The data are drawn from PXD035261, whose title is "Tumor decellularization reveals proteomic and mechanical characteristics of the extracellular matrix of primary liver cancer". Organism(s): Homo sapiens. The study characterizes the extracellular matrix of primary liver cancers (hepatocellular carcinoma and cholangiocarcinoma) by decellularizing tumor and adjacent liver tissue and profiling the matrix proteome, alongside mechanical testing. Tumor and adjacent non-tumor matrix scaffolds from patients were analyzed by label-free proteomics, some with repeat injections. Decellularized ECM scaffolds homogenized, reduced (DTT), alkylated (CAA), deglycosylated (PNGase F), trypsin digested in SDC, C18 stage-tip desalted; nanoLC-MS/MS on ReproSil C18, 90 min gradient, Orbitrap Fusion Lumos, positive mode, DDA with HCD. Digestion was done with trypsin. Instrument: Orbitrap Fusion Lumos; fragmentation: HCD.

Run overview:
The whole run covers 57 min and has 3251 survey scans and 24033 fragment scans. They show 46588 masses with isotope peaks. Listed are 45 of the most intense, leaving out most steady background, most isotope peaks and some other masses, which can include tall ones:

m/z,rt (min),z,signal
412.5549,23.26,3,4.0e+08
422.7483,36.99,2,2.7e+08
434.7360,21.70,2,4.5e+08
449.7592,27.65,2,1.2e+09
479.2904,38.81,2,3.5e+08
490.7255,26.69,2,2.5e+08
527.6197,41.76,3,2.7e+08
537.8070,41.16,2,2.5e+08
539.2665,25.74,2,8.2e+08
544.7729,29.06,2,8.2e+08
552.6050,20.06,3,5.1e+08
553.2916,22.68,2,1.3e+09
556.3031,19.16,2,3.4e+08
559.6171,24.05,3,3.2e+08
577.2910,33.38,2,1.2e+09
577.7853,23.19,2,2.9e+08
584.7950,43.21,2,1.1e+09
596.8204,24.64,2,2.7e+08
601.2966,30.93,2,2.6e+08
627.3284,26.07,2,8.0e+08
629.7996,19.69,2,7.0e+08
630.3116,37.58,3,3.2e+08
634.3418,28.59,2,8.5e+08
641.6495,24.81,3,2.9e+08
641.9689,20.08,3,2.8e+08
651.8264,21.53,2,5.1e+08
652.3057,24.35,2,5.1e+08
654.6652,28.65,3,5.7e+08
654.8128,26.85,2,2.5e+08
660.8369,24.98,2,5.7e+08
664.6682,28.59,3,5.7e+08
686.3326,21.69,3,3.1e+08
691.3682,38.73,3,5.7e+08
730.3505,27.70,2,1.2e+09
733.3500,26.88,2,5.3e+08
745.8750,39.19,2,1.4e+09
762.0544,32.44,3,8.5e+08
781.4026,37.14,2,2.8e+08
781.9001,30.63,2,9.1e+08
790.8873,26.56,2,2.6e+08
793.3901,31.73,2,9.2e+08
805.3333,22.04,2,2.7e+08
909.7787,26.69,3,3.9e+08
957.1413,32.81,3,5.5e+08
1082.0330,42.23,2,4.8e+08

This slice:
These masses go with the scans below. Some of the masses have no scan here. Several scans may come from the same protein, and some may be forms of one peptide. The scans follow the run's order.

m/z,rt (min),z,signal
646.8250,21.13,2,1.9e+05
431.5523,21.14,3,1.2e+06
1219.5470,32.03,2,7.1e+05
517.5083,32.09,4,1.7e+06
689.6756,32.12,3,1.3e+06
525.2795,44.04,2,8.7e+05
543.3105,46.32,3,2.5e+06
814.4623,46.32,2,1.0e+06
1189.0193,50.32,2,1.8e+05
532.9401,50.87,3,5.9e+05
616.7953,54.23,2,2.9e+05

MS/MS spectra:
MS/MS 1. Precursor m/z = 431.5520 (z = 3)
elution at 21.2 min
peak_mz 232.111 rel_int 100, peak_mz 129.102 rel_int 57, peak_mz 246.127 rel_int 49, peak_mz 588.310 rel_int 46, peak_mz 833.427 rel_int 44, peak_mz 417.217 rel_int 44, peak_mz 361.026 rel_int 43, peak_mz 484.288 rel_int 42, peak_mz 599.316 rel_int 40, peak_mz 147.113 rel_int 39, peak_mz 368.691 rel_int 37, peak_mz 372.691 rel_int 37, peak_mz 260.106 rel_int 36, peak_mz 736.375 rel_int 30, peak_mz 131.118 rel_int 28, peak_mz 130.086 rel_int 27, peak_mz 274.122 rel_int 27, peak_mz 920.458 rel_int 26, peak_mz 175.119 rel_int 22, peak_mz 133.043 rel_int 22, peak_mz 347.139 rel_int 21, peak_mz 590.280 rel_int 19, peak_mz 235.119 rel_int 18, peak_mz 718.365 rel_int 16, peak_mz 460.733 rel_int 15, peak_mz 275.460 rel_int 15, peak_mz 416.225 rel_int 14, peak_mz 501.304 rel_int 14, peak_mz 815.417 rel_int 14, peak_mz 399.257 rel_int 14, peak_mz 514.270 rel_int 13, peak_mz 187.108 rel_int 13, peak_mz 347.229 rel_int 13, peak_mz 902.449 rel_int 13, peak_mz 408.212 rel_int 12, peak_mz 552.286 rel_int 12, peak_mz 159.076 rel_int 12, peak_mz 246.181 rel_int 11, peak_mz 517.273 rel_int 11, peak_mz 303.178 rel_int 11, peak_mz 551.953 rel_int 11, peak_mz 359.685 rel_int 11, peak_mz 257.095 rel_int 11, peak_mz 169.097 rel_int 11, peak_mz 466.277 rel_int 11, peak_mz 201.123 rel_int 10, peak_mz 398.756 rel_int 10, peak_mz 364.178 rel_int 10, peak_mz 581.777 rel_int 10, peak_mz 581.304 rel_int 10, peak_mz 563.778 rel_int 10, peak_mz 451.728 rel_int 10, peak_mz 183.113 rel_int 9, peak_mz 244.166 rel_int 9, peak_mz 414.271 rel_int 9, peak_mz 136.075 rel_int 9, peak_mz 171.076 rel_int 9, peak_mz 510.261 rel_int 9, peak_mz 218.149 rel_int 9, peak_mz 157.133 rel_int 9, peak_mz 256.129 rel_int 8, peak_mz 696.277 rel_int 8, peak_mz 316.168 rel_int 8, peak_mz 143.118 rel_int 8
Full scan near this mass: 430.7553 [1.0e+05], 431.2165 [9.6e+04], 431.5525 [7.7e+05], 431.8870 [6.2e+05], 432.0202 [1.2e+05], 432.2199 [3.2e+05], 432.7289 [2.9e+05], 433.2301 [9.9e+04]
Candidate: IC[+57.0215]VSPHN[+0.9840]HTVK
Confidence in the match: confident, 99%
Peaks accounted for: 232.111 [internal C[+57.0215]V-CO], 129.102 [y1-H2O], 246.127 [a2], 833.427 [y7], 417.217 [y7^2], 484.288 [y4], 599.316 [y5], 147.113 [y1], 368.691 [y6^2], 260.106 [internal C[+57.0215]V], 736.375 [y6], 130.086 [y1-NH3], 274.122 [b2], 920.458 [y8], 133.043 [immonium C(cam)], 347.139 [internal C[+57.0215]VS], 590.280 [y10^2], 235.119 [internal PH], 718.365 [y6-H2O], 460.733 [y8^2], 815.417 [y7-H2O], 187.108 [internal VS], 347.229 [y3], 902.449 [y8-H2O], 408.212 [y7-H2O^2], 246.181 [y2], 359.685 [y6-H2O^2], 169.097 [internal VS-H2O], 466.277 [y4-H2O], 201.123 [internal TV], 581.304 [y5-H2O], 451.728 [y8-H2O^2], 183.113 [internal TV-H2O]

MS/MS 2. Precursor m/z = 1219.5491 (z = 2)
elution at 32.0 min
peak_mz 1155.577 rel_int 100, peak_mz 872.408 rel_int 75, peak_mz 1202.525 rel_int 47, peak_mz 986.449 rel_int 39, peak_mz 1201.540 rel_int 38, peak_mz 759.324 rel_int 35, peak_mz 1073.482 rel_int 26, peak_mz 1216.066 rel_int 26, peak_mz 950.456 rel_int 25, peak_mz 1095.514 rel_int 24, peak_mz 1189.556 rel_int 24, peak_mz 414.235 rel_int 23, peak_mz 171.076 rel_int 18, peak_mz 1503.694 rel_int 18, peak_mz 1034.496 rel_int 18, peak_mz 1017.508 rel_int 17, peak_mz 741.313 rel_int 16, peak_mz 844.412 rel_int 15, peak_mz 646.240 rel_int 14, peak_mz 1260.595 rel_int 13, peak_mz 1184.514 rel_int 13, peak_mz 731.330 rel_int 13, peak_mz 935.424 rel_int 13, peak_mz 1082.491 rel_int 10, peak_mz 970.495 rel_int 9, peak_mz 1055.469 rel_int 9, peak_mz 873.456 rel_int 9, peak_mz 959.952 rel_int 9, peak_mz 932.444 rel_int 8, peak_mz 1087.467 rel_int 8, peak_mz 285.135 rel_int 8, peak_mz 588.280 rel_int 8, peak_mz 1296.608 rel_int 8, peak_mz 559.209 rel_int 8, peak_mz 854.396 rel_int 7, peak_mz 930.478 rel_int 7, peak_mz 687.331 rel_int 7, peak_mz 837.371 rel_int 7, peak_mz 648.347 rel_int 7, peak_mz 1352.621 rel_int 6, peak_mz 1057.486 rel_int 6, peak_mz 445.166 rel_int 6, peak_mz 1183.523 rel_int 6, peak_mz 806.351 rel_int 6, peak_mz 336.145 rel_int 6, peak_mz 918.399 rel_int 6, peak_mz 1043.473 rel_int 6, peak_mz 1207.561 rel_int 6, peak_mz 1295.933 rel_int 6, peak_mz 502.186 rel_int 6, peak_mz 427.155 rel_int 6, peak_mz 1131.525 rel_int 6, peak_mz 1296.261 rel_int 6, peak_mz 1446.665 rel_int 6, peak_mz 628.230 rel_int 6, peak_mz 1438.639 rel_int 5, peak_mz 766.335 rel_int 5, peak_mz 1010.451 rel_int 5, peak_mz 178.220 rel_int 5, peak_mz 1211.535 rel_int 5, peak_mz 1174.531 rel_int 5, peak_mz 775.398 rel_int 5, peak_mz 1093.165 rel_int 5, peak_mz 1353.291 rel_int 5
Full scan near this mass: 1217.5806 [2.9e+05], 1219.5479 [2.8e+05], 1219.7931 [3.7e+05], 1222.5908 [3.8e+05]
Candidate: unassigned

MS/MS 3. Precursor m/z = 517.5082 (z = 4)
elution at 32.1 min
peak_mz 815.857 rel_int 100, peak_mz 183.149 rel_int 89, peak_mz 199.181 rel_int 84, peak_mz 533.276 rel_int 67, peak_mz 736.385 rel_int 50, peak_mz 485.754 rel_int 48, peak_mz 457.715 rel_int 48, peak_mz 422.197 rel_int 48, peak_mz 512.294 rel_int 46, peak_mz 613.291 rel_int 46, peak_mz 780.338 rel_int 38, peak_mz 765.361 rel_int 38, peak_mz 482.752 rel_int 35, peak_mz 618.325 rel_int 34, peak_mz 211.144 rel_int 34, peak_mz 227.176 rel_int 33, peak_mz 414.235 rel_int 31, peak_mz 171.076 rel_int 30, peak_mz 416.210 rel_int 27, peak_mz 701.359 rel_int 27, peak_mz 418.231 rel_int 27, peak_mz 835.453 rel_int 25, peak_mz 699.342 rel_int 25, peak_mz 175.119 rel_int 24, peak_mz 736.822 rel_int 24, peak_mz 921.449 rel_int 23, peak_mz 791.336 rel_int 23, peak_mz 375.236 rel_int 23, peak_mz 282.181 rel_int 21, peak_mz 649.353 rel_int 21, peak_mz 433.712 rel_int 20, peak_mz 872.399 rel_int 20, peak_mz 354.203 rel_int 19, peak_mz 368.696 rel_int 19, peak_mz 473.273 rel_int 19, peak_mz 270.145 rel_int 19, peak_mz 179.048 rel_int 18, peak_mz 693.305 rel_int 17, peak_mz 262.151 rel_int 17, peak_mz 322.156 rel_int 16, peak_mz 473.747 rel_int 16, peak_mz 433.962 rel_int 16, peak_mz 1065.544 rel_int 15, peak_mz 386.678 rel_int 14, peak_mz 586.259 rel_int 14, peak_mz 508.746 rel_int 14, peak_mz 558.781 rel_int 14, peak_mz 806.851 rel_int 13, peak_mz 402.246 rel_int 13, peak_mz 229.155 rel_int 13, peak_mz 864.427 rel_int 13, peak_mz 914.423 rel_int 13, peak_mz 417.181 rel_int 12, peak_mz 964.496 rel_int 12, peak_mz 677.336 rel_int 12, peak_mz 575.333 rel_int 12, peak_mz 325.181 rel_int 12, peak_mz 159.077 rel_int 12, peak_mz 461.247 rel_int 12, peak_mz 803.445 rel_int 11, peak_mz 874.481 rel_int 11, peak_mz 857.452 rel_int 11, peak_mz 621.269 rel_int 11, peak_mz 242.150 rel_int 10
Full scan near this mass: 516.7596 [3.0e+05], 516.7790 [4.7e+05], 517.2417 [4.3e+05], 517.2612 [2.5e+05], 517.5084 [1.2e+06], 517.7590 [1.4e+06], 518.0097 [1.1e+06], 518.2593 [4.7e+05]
Candidate: ILPIASSC[+57.0215]C[+57.0215]TEVSHHISR
Confidence in the match: confident, 99%
Peaks accounted for: 815.857 [y14^2], 183.149 [internal LP-CO], 199.181 [a2], 533.276 [y9^2], 736.385 [y6], 512.294 [y4], 613.291 [y10^2], 780.338 [y13^2], 482.752 [y8^2], 211.144 [internal LP], 227.176 [b2], 418.231 [y7^2], 835.453 [y7], 175.119 [y1], 736.822 [y12^2], 375.236 [y3], 282.181 [internal PIA], 649.353 [y5], 872.399 [y15^2], 368.696 [y6^2], 693.305 [y11^2], 262.151 [y2], 473.747 [y8-H2O^2], 1065.544 [y9], 806.851 [y14-H2O^2], 964.496 [y8], 325.181 [y5^2], 159.077 [internal AS]

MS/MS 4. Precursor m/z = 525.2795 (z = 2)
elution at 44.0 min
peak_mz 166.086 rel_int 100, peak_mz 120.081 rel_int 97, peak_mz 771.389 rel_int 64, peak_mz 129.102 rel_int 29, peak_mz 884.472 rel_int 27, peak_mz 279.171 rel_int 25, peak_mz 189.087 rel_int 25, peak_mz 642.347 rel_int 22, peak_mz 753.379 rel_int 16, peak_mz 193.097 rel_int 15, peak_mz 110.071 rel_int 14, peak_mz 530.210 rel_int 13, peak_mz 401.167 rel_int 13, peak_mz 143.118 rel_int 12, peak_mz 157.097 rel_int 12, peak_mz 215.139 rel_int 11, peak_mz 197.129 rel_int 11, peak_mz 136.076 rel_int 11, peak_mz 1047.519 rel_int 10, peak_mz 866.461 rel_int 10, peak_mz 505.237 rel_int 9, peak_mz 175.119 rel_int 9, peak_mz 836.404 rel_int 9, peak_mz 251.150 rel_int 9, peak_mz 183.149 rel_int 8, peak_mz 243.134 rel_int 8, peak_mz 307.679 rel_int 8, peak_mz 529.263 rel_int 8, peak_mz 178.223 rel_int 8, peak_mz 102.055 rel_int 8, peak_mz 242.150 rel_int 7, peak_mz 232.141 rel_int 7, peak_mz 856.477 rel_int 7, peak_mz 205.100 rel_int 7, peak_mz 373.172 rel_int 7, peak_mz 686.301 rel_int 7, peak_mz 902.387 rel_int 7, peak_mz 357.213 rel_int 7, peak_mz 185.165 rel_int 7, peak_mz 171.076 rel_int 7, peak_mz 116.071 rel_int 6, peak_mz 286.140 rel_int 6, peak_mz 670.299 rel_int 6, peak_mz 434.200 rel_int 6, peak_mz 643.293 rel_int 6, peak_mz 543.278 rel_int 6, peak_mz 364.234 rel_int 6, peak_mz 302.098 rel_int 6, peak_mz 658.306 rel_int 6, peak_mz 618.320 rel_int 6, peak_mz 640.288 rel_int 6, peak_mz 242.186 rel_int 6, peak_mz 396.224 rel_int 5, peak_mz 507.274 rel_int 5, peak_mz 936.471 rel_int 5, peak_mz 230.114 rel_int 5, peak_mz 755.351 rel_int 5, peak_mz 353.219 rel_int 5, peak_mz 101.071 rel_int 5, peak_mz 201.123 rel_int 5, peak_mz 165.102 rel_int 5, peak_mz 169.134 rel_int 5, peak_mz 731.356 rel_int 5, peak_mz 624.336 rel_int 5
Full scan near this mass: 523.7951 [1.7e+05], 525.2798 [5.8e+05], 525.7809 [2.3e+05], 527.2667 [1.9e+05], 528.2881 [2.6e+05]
Candidate: LKDEGVELF
Confidence in the match: confident, 99%
Peaks accounted for: 166.086 [y1], 120.081 [immonium F], 771.389 [b7], 129.102 [internal GV-CO], 884.472 [b8], 279.171 [y2], 642.347 [b6], 753.379 [b7-H2O], 401.167 [internal DEGV], 157.097 [internal GV], 215.139 [internal EL-CO], 866.461 [b8-H2O], 243.134 [internal EL], 102.055 [immonium E], 856.477 [a8], 373.172 [internal KDE], 357.213 [b3], 286.140 [internal EGV], 543.278 [b5], 302.098 [internal DEG], 242.186 [b2], 936.471 [y8], 624.336 [b6-H2O]

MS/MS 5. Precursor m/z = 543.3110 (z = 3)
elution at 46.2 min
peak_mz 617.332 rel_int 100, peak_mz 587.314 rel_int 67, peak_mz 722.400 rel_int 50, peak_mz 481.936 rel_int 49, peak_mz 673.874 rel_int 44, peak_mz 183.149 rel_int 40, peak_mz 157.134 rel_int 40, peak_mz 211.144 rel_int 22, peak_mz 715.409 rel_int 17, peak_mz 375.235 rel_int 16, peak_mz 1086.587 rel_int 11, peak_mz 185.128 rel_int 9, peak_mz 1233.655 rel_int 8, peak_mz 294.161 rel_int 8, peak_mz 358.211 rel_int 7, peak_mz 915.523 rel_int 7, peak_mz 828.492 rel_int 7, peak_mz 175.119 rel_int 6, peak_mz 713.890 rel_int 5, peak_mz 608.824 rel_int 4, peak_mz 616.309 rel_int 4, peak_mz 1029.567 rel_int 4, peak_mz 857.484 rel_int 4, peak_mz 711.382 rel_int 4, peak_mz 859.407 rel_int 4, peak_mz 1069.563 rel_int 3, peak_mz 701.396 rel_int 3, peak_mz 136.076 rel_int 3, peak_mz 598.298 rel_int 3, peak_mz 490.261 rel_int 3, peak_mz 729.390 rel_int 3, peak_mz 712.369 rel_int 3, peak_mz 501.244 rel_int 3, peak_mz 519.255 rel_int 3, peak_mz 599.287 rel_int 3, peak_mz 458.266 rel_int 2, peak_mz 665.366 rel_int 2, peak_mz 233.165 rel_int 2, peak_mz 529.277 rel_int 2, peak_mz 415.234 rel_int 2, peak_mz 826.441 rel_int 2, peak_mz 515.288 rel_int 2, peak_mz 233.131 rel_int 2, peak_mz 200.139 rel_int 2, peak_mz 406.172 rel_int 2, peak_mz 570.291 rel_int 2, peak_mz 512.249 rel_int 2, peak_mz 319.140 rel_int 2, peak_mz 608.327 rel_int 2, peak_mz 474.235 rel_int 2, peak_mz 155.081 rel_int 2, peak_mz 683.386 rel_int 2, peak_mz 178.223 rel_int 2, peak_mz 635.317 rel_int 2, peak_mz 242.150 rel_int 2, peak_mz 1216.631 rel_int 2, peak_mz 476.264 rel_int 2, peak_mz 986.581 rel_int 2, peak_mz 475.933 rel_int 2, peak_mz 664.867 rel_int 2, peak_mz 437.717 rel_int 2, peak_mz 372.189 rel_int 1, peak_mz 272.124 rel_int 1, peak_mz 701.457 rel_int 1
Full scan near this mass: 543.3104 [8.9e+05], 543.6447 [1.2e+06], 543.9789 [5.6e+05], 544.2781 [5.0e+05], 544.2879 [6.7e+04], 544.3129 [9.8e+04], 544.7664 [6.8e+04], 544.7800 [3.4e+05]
Candidate: AIPLFGNSLKPDSLR
Confidence in the match: confident, 99%
Peaks accounted for: 617.332 [y11^2], 587.314 [y5], 722.400 [y13^2], 481.936 [y13^3], 673.874 [y12^2], 183.149 [internal IP-CO], 157.134 [a2], 211.144 [internal IP], 715.409 [y6], 375.235 [y3], 1086.587 [y10], 185.128 [b2], 1233.655 [y11], 294.161 [y5^2], 358.211 [y6^2], 915.523 [y8], 828.492 [y7], 175.119 [y1], 713.890 [y13-NH3^2], 608.824 [y11-NH3^2], 616.309 [internal PLFGNS], 1029.567 [y9], 1069.563 [y10-NH3], 490.261 [y4], 458.266 [y8^2], 665.366 [y12-NH3^2], 529.277 [internal PLFGN], 415.234 [internal PLFG], 515.288 [y9^2], 406.172 [internal FGNS], 570.291 [y5-NH3], 319.140 [internal FGN], 608.327 [y11-H2O^2], 1216.631 [y11-NH3], 664.867 [y12-H2O^2], 372.189 [internal GNSL]

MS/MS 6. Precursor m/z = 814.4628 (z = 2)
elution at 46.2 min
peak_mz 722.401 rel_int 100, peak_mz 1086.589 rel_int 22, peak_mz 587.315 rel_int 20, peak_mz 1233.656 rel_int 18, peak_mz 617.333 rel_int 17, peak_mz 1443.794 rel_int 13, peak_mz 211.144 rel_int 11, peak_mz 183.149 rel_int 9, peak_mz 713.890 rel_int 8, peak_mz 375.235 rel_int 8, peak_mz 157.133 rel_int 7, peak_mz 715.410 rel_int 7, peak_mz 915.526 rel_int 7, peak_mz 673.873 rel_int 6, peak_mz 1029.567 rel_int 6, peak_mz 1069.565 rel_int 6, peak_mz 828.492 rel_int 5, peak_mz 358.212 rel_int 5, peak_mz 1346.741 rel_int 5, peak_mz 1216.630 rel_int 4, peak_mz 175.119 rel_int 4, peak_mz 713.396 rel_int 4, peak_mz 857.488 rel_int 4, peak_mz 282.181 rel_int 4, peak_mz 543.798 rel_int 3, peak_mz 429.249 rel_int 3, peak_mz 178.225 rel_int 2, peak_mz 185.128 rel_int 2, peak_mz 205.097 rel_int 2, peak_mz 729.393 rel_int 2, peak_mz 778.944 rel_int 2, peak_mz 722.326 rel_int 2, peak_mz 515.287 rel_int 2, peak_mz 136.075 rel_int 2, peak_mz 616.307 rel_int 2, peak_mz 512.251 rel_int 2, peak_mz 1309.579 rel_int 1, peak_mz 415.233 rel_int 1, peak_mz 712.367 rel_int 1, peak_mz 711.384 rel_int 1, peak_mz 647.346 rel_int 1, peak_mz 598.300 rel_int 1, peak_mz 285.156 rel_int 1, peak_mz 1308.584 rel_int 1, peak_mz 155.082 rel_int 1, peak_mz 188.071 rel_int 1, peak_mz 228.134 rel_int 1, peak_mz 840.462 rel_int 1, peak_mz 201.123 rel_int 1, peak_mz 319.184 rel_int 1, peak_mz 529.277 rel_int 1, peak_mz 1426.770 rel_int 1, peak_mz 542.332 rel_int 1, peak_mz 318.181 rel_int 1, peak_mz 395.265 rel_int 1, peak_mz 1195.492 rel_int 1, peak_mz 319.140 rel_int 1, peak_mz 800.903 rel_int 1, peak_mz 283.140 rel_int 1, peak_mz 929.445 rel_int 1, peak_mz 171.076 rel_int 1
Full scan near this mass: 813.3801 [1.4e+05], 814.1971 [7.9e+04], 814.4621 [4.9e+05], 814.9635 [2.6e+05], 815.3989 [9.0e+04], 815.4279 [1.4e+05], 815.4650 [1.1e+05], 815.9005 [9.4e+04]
Same neutral mass as scan 5, at another charge and at about the same time. Shared peaks include scan 5's y8, y9, y9^2, y10, y11, y11^2, y12^2 and y13^2.
Candidate: AIPLFGNSLKPDSLR
Confidence in the match: confident, 99%
Peaks accounted for: 722.401 [y13^2], 1086.589 [y10], 587.315 [y5], 1233.656 [y11], 617.333 [y11^2], 1443.794 [y13], 211.144 [internal IP], 183.149 [internal IP-CO], 713.890 [y13-NH3^2], 375.235 [y3], 157.133 [a2], 715.410 [y6], 915.526 [y8], 673.873 [y12^2], 1029.567 [y9], 1069.565 [y10-NH3], 828.492 [y7], 358.212 [y3-NH3], 1346.741 [y12], 1216.630 [y11-NH3], 175.119 [y1], 713.396 [b7], 282.181 [b3], 543.798 [y10^2], 185.128 [b2], 205.097 [internal FG], 778.944 [y14^2], 515.287 [y9^2], 616.307 [internal PLFGNS], 415.233 [internal PLFG], 201.123 [internal SL], 529.277 [internal PLFGN], 1426.770 [y13-NH3], 542.332 [b5], 318.181 [internal LFG], 395.265 [b4], 319.140 [internal FGN]

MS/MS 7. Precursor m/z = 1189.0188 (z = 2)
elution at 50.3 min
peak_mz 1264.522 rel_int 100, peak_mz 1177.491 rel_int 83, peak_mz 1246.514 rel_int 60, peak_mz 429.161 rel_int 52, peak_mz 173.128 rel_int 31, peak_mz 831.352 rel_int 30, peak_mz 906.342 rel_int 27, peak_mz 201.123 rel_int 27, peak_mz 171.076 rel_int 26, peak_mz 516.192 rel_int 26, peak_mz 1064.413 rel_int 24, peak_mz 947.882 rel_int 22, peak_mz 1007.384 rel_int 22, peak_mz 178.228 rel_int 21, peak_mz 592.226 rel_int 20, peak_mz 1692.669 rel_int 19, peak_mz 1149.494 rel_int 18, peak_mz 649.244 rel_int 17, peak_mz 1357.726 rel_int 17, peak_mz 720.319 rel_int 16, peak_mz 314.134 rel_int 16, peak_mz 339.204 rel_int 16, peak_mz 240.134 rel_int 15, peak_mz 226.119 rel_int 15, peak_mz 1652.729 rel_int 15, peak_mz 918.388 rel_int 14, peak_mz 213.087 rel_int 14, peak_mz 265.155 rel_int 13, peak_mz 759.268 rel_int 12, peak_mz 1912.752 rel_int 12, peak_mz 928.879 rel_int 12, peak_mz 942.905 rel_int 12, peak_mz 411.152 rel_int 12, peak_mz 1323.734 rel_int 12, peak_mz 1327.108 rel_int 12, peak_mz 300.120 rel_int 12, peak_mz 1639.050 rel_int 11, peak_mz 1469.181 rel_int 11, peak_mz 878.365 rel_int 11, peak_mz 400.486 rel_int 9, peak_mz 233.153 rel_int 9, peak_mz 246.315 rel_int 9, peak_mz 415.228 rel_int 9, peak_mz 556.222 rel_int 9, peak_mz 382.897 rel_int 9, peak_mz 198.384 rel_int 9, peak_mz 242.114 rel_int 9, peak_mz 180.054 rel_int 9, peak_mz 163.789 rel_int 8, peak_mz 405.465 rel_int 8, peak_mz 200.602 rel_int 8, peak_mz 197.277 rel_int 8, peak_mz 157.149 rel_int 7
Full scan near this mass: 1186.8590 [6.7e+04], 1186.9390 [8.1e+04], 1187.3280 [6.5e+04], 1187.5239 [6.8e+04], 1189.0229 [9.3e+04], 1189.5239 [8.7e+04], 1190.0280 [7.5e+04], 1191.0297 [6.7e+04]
Candidate: GSETSHC[+57.0215]FTGLSPDTDYGVTVF
Confidence in the match: probable, 90%
Peaks accounted for: 1264.522 [b12], 1177.491 [b11], 1246.514 [b12-H2O], 429.161 [internal PDTD], 906.342 [b8], 1064.413 [b10], 947.882 [b18-H2O^2], 1007.384 [b9], 592.226 [internal PDTDY], 1692.669 [b16], 1149.494 [a11], 649.244 [internal PDTDYG], 314.134 [internal PDT], 265.155 [y2], 759.268 [b7], 1912.752 [b18], 300.120 [internal SPD]

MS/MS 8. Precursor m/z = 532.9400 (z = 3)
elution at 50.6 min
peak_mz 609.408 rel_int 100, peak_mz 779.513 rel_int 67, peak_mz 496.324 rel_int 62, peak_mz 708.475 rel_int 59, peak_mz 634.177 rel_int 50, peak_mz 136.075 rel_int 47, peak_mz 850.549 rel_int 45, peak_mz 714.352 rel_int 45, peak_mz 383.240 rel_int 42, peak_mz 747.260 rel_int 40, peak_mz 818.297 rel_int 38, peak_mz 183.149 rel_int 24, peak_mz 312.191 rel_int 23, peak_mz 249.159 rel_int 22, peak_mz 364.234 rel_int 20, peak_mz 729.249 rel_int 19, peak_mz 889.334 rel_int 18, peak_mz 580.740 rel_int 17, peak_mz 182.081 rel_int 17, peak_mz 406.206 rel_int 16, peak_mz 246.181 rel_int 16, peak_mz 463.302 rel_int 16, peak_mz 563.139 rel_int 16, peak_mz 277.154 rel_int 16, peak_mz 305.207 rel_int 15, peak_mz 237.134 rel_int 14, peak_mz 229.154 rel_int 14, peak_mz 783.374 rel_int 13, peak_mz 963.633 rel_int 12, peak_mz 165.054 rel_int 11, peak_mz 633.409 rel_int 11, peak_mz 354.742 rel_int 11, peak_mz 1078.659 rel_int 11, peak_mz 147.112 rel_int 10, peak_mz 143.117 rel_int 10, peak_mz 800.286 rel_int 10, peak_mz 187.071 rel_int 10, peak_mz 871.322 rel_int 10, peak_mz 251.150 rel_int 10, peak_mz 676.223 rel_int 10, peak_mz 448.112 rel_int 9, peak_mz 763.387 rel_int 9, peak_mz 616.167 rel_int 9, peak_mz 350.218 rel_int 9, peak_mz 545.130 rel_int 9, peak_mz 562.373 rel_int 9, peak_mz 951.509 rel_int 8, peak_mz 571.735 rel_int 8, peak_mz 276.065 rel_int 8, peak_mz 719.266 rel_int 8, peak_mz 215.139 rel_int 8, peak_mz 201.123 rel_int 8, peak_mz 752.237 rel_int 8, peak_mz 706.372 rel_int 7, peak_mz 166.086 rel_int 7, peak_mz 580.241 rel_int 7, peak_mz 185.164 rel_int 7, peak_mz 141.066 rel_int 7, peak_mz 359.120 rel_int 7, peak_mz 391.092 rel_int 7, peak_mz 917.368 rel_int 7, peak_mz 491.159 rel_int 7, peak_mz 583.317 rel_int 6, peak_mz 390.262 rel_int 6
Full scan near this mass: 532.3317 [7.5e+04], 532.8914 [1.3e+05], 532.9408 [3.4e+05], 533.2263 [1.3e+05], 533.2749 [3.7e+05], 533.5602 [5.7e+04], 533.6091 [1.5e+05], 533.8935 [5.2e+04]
Candidate: ADGDC[+57.0215]DLAAVILHVK
Confidence in the match: confident, 99%
Peaks accounted for: 609.408 [y5], 779.513 [y7], 496.324 [y4], 708.475 [y6], 634.177 [b6], 850.549 [y8], 383.240 [y3], 747.260 [b7], 818.297 [b8], 364.234 [internal ILH], 729.249 [b7-H2O], 889.334 [b9], 246.181 [y2], 463.302 [internal VILH], 305.207 [y5^2], 237.134 [internal HV], 229.154 [y2-NH3], 963.633 [y9], 354.742 [y6^2], 1078.659 [y10], 147.112 [y1], 800.286 [b8-H2O], 187.071 [b2], 871.322 [b9-H2O], 251.150 [internal LH], 448.112 [internal DGDC[+57.0215]], 763.387 [y14^2], 616.167 [b6-H2O], 350.218 [internal LHV], 276.065 [internal DC[+57.0215]], 719.266 [a7], 359.120 [b4], 391.092 [internal DC[+57.0215]D], 390.262 [y7^2]

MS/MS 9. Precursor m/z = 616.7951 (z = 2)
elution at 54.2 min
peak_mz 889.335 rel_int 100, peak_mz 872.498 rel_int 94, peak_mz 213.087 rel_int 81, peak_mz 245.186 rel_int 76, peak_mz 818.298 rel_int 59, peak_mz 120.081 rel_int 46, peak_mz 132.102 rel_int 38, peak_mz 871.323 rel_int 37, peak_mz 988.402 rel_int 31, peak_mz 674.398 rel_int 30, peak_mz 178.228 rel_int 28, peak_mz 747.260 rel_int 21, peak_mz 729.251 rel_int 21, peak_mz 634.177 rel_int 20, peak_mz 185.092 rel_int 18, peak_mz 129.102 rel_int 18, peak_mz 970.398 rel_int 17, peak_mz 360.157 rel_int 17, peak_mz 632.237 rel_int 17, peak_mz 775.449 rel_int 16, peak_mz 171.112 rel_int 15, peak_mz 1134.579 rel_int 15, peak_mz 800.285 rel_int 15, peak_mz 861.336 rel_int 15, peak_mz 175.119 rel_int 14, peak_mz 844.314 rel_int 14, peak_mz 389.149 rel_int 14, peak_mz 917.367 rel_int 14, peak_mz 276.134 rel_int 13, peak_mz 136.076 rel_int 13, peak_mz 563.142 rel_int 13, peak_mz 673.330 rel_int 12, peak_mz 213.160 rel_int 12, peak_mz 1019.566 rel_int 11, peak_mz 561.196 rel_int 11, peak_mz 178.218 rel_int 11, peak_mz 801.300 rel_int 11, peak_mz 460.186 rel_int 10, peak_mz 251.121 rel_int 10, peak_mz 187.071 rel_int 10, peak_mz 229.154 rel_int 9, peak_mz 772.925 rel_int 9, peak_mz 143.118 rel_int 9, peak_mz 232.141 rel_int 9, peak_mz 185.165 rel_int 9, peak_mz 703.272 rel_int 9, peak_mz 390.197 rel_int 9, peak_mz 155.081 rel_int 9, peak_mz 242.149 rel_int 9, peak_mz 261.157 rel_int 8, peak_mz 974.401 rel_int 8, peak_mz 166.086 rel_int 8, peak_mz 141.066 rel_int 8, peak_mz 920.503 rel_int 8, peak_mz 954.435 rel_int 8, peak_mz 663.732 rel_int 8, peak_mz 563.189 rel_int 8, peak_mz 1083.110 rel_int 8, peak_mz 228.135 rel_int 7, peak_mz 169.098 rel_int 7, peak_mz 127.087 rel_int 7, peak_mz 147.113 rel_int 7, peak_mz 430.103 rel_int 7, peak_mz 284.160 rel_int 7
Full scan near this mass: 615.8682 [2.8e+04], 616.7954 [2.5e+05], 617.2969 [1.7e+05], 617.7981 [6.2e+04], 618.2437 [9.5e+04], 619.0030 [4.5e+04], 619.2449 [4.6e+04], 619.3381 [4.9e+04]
Compared with scan 8, this peptide measures about 364.22 Da lighter. Recurring here: that scan's b2, b6, b7, b8 and b9. Moved by the same mass: scan 8's y4 to 132.102 (y1 here), y5 to 245.186 (y2 here).
Candidate: ADGDC[+57.0215]DLAAVIL
Confidence in the match: confident, 99%
Peaks accounted for: 889.335 [b9], 245.186 [y2], 818.298 [b8], 132.102 [y1], 871.323 [b9-H2O], 988.402 [b10], 747.260 [b7], 729.251 [b7-H2O], 634.177 [b6], 970.398 [b10-H2O], 800.285 [b8-H2O], 861.336 [a9], 389.149 [internal C[+57.0215]DL], 460.186 [internal C[+57.0215]DLA], 187.071 [b2], 242.149 [internal AAV]

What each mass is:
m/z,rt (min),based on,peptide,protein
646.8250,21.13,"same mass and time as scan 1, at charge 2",IC[+57.0215]VSPHN[+0.9840]HTVK,CCL28
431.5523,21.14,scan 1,IC[+57.0215]VSPHN[+0.9840]HTVK,CCL28
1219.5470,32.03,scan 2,unassigned,-
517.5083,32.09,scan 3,ILPIASSC[+57.0215]C[+57.0215]TEVSHHISR,CCL28
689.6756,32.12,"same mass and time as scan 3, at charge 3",ILPIASSC[+57.0215]C[+57.0215]TEVSHHISR,CCL28
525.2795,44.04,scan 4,LKDEGVELF,COL12A1
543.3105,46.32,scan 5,AIPLFGNSLKPDSLR,AKR7A3
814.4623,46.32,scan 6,AIPLFGNSLKPDSLR,AKR7A3
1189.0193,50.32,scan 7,GSETSHC[+57.0215]FTGLSPDTDYGVTVF,COL12A1
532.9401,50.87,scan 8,ADGDC[+57.0215]DLAAVILHVK,CCL28
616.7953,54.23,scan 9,ADGDC[+57.0215]DLAAVIL,CCL28

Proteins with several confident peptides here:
- Scans 1, 3, 8 and 9: 4 peptides of C-C motif chemokine 28 (CCL28, Q9NRJ3). These scans cover residues 23-40, 54-68 and 72-82 of its 127 residues.
- Scans 4 and 7: 2 peptides of Collagen alpha-1(XII) chain (COL12A1, Q99715). These scans cover residues 1323-1331 and 2252-2273 of its 3063 residues.